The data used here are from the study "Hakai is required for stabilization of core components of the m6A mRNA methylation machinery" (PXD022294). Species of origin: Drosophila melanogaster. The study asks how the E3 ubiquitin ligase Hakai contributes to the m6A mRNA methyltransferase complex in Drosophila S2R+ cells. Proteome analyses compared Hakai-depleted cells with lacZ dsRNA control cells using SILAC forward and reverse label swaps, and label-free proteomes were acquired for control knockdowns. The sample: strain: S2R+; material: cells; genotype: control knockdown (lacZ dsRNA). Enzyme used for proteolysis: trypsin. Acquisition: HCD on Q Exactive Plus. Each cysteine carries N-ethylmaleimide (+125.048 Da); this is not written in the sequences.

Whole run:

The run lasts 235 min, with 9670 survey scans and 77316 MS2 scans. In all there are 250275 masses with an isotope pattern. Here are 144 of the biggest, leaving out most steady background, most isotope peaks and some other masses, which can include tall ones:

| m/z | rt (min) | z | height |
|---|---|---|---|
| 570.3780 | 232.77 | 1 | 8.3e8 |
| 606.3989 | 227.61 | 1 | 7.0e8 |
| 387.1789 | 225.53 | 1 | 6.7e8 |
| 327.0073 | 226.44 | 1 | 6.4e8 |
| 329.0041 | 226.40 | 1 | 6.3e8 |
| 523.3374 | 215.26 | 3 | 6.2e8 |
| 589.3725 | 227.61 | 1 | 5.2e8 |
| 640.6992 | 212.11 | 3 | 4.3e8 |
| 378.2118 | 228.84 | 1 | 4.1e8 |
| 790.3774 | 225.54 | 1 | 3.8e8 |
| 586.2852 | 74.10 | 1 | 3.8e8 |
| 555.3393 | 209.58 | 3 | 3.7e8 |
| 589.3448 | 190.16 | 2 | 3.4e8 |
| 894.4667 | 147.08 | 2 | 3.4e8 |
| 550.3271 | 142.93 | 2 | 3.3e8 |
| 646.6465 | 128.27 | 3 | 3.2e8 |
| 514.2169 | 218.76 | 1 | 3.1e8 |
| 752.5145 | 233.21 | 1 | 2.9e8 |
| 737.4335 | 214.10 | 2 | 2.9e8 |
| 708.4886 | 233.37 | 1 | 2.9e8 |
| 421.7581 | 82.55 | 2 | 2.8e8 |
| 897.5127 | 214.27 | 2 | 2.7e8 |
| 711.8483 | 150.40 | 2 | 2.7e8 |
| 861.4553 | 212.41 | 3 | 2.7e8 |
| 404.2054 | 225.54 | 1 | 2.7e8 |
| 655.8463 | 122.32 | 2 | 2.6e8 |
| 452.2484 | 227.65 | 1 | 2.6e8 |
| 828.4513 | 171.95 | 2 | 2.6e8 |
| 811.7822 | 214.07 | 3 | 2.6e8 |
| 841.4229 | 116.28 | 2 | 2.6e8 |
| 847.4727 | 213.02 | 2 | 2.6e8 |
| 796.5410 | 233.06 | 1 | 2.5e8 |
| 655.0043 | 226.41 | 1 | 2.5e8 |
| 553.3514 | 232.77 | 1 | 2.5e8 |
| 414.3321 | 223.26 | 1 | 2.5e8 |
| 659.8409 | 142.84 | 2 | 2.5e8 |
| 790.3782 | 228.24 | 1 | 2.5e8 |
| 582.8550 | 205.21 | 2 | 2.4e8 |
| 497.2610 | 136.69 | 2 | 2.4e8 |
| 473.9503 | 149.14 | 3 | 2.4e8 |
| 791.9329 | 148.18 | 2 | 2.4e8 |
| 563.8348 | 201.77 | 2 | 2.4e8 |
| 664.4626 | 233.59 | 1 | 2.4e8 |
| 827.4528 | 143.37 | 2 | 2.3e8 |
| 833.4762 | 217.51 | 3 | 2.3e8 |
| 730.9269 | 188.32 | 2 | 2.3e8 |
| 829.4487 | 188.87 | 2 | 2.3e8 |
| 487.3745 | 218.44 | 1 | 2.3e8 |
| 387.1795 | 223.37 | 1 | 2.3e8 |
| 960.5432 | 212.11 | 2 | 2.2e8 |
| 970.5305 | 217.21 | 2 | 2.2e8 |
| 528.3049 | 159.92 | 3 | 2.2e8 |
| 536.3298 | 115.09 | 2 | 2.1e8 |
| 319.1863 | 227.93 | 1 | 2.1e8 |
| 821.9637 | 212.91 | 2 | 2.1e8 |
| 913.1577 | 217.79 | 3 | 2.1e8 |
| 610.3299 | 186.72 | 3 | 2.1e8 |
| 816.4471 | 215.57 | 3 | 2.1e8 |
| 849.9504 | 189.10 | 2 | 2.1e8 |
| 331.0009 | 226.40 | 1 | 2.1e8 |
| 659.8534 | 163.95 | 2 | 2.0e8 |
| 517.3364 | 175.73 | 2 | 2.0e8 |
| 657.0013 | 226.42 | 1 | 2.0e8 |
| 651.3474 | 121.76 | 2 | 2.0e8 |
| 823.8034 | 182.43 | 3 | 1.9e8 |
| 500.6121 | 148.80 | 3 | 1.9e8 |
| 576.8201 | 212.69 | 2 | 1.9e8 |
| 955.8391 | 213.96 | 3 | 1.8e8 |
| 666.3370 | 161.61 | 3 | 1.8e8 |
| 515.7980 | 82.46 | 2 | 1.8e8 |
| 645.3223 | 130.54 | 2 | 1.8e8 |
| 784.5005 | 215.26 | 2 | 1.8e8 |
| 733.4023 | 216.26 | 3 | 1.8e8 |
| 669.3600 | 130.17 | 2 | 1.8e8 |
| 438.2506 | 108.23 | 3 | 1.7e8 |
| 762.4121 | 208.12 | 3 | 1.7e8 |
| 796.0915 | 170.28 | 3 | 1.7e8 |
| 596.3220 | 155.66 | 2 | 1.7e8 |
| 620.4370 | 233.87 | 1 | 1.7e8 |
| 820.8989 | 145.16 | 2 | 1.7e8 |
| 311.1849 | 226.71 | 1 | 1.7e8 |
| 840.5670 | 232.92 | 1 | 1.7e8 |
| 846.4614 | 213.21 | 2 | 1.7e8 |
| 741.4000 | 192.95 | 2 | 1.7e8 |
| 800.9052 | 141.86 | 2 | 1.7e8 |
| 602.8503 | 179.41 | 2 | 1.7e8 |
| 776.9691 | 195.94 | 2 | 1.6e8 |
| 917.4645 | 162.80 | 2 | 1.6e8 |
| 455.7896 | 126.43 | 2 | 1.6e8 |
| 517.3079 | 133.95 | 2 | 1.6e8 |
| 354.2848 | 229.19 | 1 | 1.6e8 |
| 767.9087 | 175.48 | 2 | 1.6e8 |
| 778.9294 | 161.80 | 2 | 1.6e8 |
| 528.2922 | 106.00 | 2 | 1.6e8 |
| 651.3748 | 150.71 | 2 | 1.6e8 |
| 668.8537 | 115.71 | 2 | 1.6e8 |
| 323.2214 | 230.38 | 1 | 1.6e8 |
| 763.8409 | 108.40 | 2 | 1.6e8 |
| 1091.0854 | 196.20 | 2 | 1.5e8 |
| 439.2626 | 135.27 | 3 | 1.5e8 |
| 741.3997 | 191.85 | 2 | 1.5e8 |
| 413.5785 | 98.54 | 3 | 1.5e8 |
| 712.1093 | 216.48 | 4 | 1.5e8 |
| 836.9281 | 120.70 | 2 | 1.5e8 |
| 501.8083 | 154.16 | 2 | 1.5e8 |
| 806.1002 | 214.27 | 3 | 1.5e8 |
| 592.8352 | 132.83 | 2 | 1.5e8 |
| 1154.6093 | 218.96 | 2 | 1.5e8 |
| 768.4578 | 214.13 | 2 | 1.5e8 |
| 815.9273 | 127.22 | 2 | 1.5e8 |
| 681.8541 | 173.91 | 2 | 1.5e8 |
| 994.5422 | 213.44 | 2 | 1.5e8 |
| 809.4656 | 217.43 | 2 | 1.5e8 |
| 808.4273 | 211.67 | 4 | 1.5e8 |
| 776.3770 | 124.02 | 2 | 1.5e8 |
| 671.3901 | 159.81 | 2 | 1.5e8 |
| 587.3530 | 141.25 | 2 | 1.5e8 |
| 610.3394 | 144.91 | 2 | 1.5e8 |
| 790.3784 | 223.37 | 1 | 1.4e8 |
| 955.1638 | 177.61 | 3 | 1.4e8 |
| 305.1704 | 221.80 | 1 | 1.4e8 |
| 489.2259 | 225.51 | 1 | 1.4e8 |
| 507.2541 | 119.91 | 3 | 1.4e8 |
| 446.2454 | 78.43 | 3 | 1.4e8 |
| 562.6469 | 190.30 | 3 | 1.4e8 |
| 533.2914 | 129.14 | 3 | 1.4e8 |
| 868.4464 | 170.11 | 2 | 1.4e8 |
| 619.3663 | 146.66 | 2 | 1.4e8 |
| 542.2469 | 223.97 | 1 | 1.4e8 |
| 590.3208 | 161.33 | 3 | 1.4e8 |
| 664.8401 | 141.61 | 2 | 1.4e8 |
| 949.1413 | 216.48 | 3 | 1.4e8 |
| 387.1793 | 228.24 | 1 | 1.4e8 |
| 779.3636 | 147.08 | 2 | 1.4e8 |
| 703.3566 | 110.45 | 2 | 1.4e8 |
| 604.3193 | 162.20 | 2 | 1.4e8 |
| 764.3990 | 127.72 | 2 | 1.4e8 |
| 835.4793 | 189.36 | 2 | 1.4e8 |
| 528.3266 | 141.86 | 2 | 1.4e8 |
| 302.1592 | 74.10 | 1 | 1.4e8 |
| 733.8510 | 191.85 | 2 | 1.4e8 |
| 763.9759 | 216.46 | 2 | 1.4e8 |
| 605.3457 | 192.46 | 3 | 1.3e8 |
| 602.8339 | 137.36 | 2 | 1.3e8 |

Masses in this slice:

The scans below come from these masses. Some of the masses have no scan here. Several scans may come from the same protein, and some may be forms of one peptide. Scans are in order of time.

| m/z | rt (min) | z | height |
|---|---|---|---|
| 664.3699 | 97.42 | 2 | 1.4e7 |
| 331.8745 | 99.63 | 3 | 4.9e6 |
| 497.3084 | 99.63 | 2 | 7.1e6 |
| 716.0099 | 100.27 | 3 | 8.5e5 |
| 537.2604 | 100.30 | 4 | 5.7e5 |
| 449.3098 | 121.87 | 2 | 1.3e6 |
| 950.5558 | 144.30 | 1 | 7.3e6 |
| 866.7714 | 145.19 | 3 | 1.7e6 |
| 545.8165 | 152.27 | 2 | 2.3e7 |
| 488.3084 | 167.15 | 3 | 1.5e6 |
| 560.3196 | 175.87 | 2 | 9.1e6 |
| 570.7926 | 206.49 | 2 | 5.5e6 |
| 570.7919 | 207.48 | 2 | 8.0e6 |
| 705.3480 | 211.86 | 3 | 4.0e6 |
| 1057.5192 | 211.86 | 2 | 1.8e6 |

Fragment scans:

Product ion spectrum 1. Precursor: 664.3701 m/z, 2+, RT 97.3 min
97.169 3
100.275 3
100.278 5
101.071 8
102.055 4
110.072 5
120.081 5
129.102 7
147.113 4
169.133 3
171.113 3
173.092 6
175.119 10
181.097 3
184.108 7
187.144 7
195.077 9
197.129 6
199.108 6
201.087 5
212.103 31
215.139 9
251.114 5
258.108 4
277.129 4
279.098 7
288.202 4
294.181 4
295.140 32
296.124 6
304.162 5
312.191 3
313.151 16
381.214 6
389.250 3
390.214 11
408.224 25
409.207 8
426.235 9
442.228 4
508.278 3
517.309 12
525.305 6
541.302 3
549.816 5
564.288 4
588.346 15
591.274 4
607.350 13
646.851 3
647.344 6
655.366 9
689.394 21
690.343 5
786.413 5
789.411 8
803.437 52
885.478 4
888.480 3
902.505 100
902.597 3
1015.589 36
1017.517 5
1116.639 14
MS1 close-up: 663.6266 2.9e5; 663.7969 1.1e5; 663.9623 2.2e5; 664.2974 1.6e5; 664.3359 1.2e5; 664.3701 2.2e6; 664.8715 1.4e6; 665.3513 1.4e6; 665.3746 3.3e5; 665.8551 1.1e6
Fragment matches: y1 at 175.119; y2 at 288.202; y3 at 389.250; y5 at 517.309; y6 at 588.346; y7 at 689.394; y8 at 803.437; y9 at 902.505; y10 at 1015.589; y11 at 1116.639; y12²⁺ at 607.350; b2 at 212.103; b3 at 313.151; b4 at 426.235; b5 at 525.305; y8-NH3 at 786.413; y9-NH3 at 885.478; y11-H2O²⁺ at 549.816; b2-NH3 at 195.077; b3-H2O at 295.140; b3-NH3 at 296.124; b4-H2O at 408.224; b4-NH3 at 409.207; b5-NH3 at 508.278; a2 at 184.108; prec-H2O²⁺ at 655.366; internal PT-CO at 171.113; internal TA at 173.092; internal PT-H2O at 181.097; internal TI-CO at 187.144; internal TI-H2O at 197.129; internal PT at 199.108; internal TI at 215.139; internal PTI-H2O at 294.181; internal PTI at 312.191
Candidate: NPTIVNTAGATIR
Match probability: 99%
Protein: Protein MON2 homolog (mon2, Q9VLT1)

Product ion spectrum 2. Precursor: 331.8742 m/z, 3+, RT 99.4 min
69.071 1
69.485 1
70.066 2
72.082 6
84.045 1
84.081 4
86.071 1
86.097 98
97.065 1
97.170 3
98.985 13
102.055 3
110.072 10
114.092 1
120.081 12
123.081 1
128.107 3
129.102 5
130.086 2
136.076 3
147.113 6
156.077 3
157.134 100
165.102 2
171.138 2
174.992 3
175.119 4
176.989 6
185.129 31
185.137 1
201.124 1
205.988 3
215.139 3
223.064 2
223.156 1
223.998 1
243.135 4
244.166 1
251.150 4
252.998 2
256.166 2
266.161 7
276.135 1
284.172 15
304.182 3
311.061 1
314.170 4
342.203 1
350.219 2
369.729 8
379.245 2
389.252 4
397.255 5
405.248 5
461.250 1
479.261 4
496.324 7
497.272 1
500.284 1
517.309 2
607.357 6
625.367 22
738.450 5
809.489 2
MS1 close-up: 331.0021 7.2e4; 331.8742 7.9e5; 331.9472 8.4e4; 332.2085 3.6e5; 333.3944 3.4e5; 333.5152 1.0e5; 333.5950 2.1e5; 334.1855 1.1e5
Fragment matches: y1 at 147.113; y2 at 284.172; y3 at 397.255; y4 at 496.324; y5 at 625.367; y6 at 738.450; y6²⁺ at 369.729; y7 at 809.489; y7²⁺ at 405.248; b2 at 185.129; b3 at 256.166; y1-H2O at 129.102; y1-NH3 at 130.086; y2-H2O at 266.161; y3-H2O at 379.245; y5-H2O at 607.357; y5-H2O²⁺ at 304.182; a2 at 157.134; internal LE-CO at 215.139; internal IH-CO at 223.156; internal LE at 243.135; internal IH at 251.150; internal ALE at 314.170; internal LEV at 342.203; internal VIH at 350.219; internal EVIH at 479.261; imm. V at 72.082; imm. E-H2O at 84.045; imm. K-NH3 at 84.081; imm. L/I at 86.097; imm. E at 102.055; imm. H at 110.072
Candidate: ALALEVIHK
Match probability: 99%
Protein: Protein MON2 homolog (mon2, Q9VLT1)

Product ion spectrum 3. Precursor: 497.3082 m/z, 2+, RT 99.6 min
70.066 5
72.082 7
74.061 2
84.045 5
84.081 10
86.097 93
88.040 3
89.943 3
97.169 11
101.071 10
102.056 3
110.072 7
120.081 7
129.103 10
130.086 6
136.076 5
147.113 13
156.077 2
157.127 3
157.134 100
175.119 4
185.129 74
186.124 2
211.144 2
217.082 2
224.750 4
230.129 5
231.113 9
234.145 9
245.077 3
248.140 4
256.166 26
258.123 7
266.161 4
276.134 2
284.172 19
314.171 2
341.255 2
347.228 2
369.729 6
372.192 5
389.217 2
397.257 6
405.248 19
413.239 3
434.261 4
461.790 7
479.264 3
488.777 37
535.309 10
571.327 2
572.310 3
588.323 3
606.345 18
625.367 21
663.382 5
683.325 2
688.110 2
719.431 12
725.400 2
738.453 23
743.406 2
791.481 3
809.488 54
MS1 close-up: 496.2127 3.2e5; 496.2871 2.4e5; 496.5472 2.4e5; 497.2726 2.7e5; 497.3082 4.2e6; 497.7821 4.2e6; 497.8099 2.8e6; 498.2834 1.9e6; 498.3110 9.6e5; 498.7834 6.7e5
The same neutral mass as scan 2, at another charge and at about the same time. Shared peaks include that scan's y1, y2, y3, y5, y6, y6²⁺, y7 and y7²⁺.
Fragment matches: y1 at 147.113; y2 at 284.172; y3 at 397.257; y5 at 625.367; y6 at 738.453; y6²⁺ at 369.729; y7 at 809.488; y7²⁺ at 405.248; y8²⁺ at 461.790; b2 at 185.129; b3 at 256.166; y1-H2O at 129.103; y1-NH3 at 130.086; y2-H2O at 266.161; y7-H2O at 791.481; a2 at 157.134; internal ALE at 314.171; internal ALEV at 413.239; internal EVIH at 479.264; imm. V at 72.082; imm. E-H2O at 84.045; imm. K-NH3 at 84.081; imm. L/I at 86.097; imm. E at 102.056; imm. H at 110.072
Candidate: ALALEVIHK
Match probability: 99%
Protein: Protein MON2 homolog (mon2, Q9VLT1)

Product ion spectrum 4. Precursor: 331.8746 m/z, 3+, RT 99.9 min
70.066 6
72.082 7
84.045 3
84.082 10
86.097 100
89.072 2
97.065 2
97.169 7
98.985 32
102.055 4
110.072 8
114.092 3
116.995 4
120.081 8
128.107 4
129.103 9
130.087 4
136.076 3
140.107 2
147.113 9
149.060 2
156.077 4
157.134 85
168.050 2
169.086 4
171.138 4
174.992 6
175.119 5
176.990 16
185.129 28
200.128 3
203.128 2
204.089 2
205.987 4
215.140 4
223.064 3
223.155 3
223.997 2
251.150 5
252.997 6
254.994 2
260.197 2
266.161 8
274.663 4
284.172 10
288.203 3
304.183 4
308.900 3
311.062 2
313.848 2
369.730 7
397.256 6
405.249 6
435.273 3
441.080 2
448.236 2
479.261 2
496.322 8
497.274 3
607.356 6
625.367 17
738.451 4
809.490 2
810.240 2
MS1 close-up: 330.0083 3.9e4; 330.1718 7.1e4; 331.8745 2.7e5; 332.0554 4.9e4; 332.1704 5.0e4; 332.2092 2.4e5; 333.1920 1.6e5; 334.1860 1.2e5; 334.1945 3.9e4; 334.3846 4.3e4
The same neutral mass as scan 3, in a different charge state and at about the same time. Recurring here: that scan's y1, y2, y3, y5, y6, y6²⁺, y7 and y7²⁺.
Fragment matches: y1 at 147.113; y2 at 284.172; y3 at 397.256; y4 at 496.322; y5 at 625.367; y6 at 738.451; y6²⁺ at 369.730; y7 at 809.490; y7²⁺ at 405.249; b2 at 185.129; y1-H2O at 129.103; y1-NH3 at 130.087; y2-H2O at 266.161; y5-H2O at 607.356; y5-H2O²⁺ at 304.183; a2 at 157.134; internal IH-CO at 223.155; internal IH at 251.150; internal EVIH at 479.261; imm. V at 72.082; imm. E-H2O at 84.045; imm. K-NH3 at 84.082; imm. L/I at 86.097; imm. E at 102.055; imm. H at 110.072
Candidate: ALALEVIHK
Match probability: 99%
Protein: Protein MON2 homolog (mon2, Q9VLT1)

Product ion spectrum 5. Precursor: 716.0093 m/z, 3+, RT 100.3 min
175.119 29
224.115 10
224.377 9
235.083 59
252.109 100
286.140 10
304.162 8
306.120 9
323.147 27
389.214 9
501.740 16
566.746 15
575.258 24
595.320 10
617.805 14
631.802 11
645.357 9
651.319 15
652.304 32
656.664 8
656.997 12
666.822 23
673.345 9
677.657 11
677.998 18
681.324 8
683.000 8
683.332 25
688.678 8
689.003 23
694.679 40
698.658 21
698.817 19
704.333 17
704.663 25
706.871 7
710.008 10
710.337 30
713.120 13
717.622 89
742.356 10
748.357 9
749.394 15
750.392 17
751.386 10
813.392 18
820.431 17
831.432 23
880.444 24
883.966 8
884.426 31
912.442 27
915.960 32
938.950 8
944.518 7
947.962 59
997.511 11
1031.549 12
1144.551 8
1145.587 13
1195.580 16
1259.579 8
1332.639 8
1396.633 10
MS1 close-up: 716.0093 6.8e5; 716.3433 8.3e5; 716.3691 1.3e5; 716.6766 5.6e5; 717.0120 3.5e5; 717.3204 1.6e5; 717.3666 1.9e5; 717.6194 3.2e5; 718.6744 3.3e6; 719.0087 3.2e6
Fragment matches: y1 at 175.119; y5 at 595.320; y6 at 742.356; y7 at 813.392; y8 at 884.426; y9 at 997.511; y10 at 1144.551; y11 at 1259.579; y12 at 1396.633; y12²⁺ at 698.817; y13²⁺ at 748.357; y16²⁺ at 912.442; y17²⁺ at 947.962; y18³⁺ at 677.998; b2 at 252.109; b3 at 323.147; b6 at 651.319; b7 at 750.392; b9²⁺ at 501.740; b10²⁺ at 575.258; b11²⁺ at 631.802; y7-CH4SO at 749.394; y8-CH4SO at 820.431; y11-CH4SO at 1195.580; y12-CH4SO at 1332.639; y12-CH4SO²⁺ at 666.822; y16-CH4SO²⁺ at 880.444; y17-CH4SO²⁺ at 915.960; y17-H2O²⁺ at 938.950; b2-NH3 at 235.083; b3-NH3 at 306.120; b10-NH3²⁺ at 566.746; a2 at 224.115; prec-CH4SO³⁺ at 694.679; prec-H2O³⁺ at 710.008; prec-NH3³⁺ at 710.337
Candidate: NHATNIVHDM(ox)IAAM(ox)GSYIR
Match probability: 99%
Protein: Protein MON2 homolog (mon2, Q9VLT1)

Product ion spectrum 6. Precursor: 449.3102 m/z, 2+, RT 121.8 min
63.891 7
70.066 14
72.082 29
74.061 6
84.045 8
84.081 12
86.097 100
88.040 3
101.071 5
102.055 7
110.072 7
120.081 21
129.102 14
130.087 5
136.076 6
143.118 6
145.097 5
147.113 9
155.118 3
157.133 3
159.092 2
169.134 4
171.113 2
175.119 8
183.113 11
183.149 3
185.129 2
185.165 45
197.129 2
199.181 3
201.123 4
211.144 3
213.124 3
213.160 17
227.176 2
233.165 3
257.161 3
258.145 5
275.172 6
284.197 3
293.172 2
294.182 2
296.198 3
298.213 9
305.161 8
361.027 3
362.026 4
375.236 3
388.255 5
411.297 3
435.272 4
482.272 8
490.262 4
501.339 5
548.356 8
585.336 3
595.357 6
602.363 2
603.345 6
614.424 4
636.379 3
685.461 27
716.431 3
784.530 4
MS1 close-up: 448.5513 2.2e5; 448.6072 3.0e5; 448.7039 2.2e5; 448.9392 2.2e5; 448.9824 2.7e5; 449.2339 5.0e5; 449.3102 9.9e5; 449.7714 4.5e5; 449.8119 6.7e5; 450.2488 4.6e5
Fragment matches: y1 at 147.113; y2 at 275.172; y3 at 388.255; y4 at 501.339; y5 at 614.424; y6 at 685.461; y7 at 784.530; b2 at 213.160; b3 at 284.197; y1-H2O at 129.102; y1-NH3 at 130.087; y2-H2O at 257.161; y2-NH3 at 258.145; a2 at 185.165; internal VA-CO at 143.118; internal AI-CO at 157.133; internal VA at 171.113; internal AI at 185.129; internal IL-CO at 199.181; internal IL at 227.176; internal AIL at 298.213; internal AILI at 411.297; imm. V at 72.082; imm. Q-NH3 at 84.045; imm. K-NH3 at 84.081; imm. L/I at 86.097; imm. Q at 101.071
Candidate: LVAILIQK
Match probability: 99%
Protein: Protein MON2 homolog (mon2, Q9VLT1)

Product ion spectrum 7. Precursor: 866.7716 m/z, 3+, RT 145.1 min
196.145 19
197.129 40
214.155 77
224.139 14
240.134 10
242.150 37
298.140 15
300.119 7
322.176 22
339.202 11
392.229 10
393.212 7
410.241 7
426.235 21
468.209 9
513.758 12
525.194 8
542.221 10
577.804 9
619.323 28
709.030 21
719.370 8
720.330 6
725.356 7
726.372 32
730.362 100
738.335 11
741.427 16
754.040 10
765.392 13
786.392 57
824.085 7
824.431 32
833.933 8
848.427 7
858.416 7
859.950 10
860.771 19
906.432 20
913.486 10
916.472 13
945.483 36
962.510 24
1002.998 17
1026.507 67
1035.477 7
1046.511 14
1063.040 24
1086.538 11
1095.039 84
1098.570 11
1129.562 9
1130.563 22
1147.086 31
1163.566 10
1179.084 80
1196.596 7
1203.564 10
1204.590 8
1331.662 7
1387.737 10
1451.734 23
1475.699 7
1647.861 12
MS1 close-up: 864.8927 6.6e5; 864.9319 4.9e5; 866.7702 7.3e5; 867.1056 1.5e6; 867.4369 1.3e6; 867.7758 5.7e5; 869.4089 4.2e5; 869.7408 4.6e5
Fragment matches: y5 at 619.323; y8 at 1026.507; y8²⁺ at 513.758; y9²⁺ at 577.804; y12 at 1451.734; y12²⁺ at 726.372; y14 at 1647.861; y14²⁺ at 824.431; y15²⁺ at 859.950; y17²⁺ at 945.483; y18²⁺ at 1002.998; y19²⁺ at 1046.511; y20²⁺ at 1095.039; y21²⁺ at 1130.563; y21³⁺ at 754.040; y22²⁺ at 1179.084; y22³⁺ at 786.392; y23³⁺ at 824.085; b2 at 242.150; b3 at 339.202; b4 at 410.241; y8-CH4SO at 962.510; y12-CH4SO at 1387.737; y17-CH4SO²⁺ at 913.486; y20-CH4SO²⁺ at 1063.040; y22-CH4SO²⁺ at 1147.086; b2-H2O at 224.139; b3-NH3 at 322.176; b4-H2O at 392.229; b4-NH3 at 393.212; b12-H2O at 1129.562; a2 at 214.155; prec-H2O³⁺ at 860.771; internal PV at 197.129; internal PAE at 298.140; internal PSN(deam) at 300.119; internal PAEK at 426.235; internal PAPSN(deam) at 468.209; internal PSN(deam)GNA at 542.221
Candidate: QLPAPSN(deam)GNAPVPAEKPYFPISM(ox)R
Match probability: 98%
Protein: Protein MON2 homolog (mon2, Q9VLT1)

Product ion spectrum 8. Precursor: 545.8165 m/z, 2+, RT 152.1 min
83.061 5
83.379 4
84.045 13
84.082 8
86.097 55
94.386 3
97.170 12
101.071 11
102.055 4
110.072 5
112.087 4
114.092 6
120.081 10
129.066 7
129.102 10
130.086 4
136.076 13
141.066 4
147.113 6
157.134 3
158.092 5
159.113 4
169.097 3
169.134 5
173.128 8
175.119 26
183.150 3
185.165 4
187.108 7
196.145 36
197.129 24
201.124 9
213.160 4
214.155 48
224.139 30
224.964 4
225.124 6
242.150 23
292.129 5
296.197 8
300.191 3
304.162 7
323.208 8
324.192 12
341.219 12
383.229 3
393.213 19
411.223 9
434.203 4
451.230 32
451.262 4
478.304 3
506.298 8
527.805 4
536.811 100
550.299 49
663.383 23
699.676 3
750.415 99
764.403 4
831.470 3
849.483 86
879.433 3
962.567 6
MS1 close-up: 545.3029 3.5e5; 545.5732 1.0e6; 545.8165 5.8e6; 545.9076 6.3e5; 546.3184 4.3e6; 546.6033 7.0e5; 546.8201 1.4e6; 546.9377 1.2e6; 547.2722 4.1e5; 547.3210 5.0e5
Fragment matches: y1 at 175.119; y2 at 304.162; y3 at 451.230; y4 at 550.299; y5 at 663.383; y6 at 750.415; y7 at 849.483; y8 at 962.567; b2 at 242.150; b3 at 341.219; y1-NH3 at 158.092; y3-NH3 at 434.203; y7-H2O at 831.470; b2-H2O at 224.139; b2-NH3 at 225.124; b3-H2O at 323.208; b3-NH3 at 324.192; b4-NH3 at 411.223; a1 at 101.071; a2 at 214.155; prec-H2O²⁺ at 536.811; internal VS-CO at 159.113; internal VS-H2O at 169.097; internal SL-CO at 173.128; internal LV-CO at 185.165; internal VS at 187.108; internal SL at 201.124; internal LV at 213.160; internal LVS at 300.191; imm. E-H2O at 84.045; imm. L/I at 86.097; imm. E at 102.055; imm. R-NH3 at 112.087; imm. F at 120.081
Candidate: QLVSLVFER
Match probability: 99%
Protein: Protein MON2 homolog (mon2, Q9VLT1)

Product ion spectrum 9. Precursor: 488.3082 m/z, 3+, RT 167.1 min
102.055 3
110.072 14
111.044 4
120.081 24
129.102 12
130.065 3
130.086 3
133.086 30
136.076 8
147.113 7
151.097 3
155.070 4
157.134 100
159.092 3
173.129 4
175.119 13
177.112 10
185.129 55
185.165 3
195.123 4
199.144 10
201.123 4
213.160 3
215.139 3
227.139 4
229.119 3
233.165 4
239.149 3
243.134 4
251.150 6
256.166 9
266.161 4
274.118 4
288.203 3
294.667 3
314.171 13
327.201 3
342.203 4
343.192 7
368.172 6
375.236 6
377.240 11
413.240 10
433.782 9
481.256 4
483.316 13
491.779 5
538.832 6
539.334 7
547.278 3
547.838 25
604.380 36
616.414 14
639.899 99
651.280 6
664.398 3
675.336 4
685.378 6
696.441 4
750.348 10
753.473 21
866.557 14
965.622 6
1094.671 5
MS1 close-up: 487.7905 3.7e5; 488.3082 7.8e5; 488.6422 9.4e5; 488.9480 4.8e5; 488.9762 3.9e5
Against scan 4, this peptide measures about 469.30 Da heavier. The peaks in common include that scan's b2. Moved by the same mass: that scan's y1 to 616.414 (y5 here), y2 to 753.473 (y6 here), y3 to 866.557 (y7 here), y4 to 965.622 (y8 here), y5 to 1094.671 (y9 here).
Fragment matches: y1 at 175.119; y3 at 375.236; y5 at 616.414; y6 at 753.473; y6²⁺ at 377.240; y7 at 866.557; y7²⁺ at 433.782; y8 at 965.622; y8²⁺ at 483.316; y9 at 1094.671; y9²⁺ at 547.838; y10²⁺ at 604.380; y11²⁺ at 639.899; y12²⁺ at 696.441; b2 at 185.129; b3 at 256.166; y9-H2O²⁺ at 538.832; a2 at 157.134; internal VT-CO at 173.129; internal VI-CO at 185.165; internal VT at 201.123; internal VI at 213.160; internal LE-CO at 215.139; internal EV at 229.119; internal LE at 243.134; internal IH at 251.150; internal HK at 266.161; internal ALE at 314.171; internal LEV at 342.203; internal ALEV at 413.240; imm. E at 102.055; imm. H at 110.072; y9-H2O²⁺ 13C at 539.334
Candidate: ALALEVIHKLVTR
Match probability: 99%
Protein: Protein MON2 homolog (mon2, Q9VLT1)

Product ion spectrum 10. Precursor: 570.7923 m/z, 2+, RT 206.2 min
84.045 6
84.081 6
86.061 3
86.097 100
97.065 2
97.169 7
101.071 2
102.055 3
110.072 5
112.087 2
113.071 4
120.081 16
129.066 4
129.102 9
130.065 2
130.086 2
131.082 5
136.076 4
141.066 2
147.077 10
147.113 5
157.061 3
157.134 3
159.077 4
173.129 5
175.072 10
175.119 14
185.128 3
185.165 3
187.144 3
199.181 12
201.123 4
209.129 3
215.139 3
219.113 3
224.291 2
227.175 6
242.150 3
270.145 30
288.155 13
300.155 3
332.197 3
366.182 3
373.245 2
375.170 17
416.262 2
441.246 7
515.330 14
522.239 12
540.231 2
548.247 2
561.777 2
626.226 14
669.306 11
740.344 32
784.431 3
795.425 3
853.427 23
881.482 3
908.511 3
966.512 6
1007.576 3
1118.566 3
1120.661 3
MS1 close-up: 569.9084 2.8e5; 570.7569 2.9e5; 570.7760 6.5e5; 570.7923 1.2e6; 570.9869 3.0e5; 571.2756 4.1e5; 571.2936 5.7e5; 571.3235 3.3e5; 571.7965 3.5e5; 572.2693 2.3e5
Fragment matches: y1 at 147.113; y2 at 375.170; y3 at 522.239; y4 at 669.306; y5 at 740.344; y6 at 853.427; y7 at 966.512; b2 at 175.072; b3 at 288.155; y1-H2O at 129.102; y1-NH3 at 130.086; b2-H2O at 157.061; b3-H2O at 270.145; a2 at 147.077; internal IA-CO at 157.134; internal SL-CO at 173.129; internal IA at 185.128; internal LI-CO at 199.181; internal SL at 201.123; internal AF at 219.113; internal LI at 227.175; internal IAF at 332.197; internal AFF at 366.182; imm. K-NH3 at 84.081; imm. L/I at 86.097; imm. F at 120.081
Candidate: SSLIAFFCK
Match probability: 99%
Protein: Protein MON2 homolog (mon2, Q9VLT1)

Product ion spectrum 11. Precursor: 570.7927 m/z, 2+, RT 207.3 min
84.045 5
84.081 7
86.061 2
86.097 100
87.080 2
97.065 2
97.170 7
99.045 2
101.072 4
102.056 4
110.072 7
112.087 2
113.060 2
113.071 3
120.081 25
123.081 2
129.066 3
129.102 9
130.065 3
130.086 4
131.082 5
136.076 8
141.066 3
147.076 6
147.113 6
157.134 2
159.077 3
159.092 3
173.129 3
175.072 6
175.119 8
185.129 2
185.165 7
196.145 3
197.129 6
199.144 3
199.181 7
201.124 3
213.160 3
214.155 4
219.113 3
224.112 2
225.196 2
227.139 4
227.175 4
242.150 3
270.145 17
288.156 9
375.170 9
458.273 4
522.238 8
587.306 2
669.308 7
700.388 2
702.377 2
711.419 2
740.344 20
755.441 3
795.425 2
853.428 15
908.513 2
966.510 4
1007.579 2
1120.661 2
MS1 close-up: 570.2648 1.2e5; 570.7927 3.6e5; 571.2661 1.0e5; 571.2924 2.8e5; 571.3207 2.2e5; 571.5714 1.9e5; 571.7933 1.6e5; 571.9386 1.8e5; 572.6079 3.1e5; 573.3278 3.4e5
Same precursor as scan 10. Recurring here: scan 10's b3, y1, y2, y3, y4, y5, y6 and y7.
Fragment matches: y1 at 147.113; y2 at 375.170; y3 at 522.238; y4 at 669.308; y5 at 740.344; y6 at 853.428; y7 at 966.510; b2 at 175.072; b3 at 288.156; y1-H2O at 129.102; y1-NH3 at 130.086; b3-H2O at 270.145; a2 at 147.076; internal IA-CO at 157.134; internal SL-CO at 173.129; internal IA at 185.129; internal LI-CO at 199.181; internal SL at 201.124; internal AF at 219.113; internal LI at 227.175; imm. K-NH3 at 84.081; imm. L/I at 86.097; imm. F at 120.081
Candidate: SSLIAFFCK
Match probability: 99%
Protein: Protein MON2 homolog (mon2, Q9VLT1)

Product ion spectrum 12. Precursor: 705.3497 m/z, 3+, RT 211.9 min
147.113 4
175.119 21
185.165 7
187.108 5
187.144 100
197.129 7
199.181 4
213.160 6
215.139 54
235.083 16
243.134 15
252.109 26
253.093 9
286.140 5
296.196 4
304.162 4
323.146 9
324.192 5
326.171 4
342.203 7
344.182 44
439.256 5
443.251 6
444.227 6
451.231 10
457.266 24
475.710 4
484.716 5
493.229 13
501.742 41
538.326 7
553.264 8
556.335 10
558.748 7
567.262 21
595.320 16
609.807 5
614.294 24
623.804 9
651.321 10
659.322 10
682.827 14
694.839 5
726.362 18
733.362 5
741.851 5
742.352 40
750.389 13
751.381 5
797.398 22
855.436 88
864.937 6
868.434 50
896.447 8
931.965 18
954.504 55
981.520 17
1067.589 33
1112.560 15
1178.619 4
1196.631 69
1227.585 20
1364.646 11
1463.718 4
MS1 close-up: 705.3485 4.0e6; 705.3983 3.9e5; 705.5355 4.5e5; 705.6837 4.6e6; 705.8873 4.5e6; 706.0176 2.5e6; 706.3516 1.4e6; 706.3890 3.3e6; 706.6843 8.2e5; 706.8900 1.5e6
Compared with scan 5, this peptide measures about 31.98 Da lighter. The peaks in common include that scan's b2, b3, b6, b7, b9²⁺, y1 and y5. Moved by the same mass, divided by the ion's charge: that scan's y10 to 1112.560, y11 to 1227.585, y12 to 1364.646, y12²⁺ to 682.827, y16²⁺ to 896.447.
Fragment matches: y1 at 175.119; y5 at 595.320; y6 at 726.362; y7 at 797.398; y8 at 868.434; y9 at 981.520; y10 at 1112.560; y11 at 1227.585; y11²⁺ at 614.294; y12 at 1364.646; y12²⁺ at 682.827; y13 at 1463.718; y16²⁺ at 896.447; y17²⁺ at 931.965; b2 at 252.109; b3 at 323.146; b6 at 651.321; b7 at 750.389; b8²⁺ at 444.227; b9²⁺ at 501.742; b10²⁺ at 567.262; b11²⁺ at 623.804; b12²⁺ at 659.322; b13²⁺ at 694.839; b2-NH3 at 235.083; b7-NH3 at 733.362; b9-NH3²⁺ at 493.229; b10-NH3²⁺ at 558.748; internal IV-CO at 185.165; internal IV at 213.160; internal HD at 253.093
Candidate: NHATNIVHDMIAAMGSYIR
Match probability: 99%
Protein: Protein MON2 homolog (mon2, Q9VLT1)
Another precursor seems to contribute: TIELVLQYFER (2+, m/z 705.89): b2 at 215.139; y2 at 304.162; b3 at 344.182; y3 at 451.231; b4 at 457.266; b5 at 556.335; y5 at 742.352; y6 at 855.436; y7 at 954.504; y8 at 1067.589; y9 at 1196.631

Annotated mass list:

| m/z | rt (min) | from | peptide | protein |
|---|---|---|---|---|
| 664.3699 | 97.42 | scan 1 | NPTIVNTAGATIR | mon2 |
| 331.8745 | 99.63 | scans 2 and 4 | ALALEVIHK | mon2 |
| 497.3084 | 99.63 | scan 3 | ALALEVIHK | mon2 |
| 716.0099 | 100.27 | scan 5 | NHATNIVHDM(ox)IAAM(ox)GSYIR | mon2 |
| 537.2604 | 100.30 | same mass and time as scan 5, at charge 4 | NHATNIVHDM(ox)IAAM(ox)GSYIR | mon2 |
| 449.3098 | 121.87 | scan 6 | LVAILIQK | mon2 |
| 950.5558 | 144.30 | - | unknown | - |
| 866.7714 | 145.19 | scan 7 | QLPAPSN(deam)GNAPVPAEKPYFPISM(ox)R | mon2 |
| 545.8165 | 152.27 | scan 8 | QLVSLVFER | mon2 |
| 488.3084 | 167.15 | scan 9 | ALALEVIHKLVTR | mon2 |
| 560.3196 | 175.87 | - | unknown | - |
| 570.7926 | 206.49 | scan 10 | SSLIAFFCK | mon2 |
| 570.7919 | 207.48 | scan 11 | SSLIAFFCK | mon2 |
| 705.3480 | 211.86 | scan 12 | NHATNIVHDMIAAMGSYIR | mon2 |
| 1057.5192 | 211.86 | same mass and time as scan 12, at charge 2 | NHATNIVHDMIAAMGSYIR | mon2 |

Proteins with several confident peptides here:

- Scans 1, 2, 3, 4, 5, 6, 7, 8, 9, 10, 11 and 12: 8 peptides of Protein MON2 homolog (mon2, Q9VLT1). These scans cover residues 159-180, 292-315, 319-326, 356-377 and 383-401 of its 1684 residues.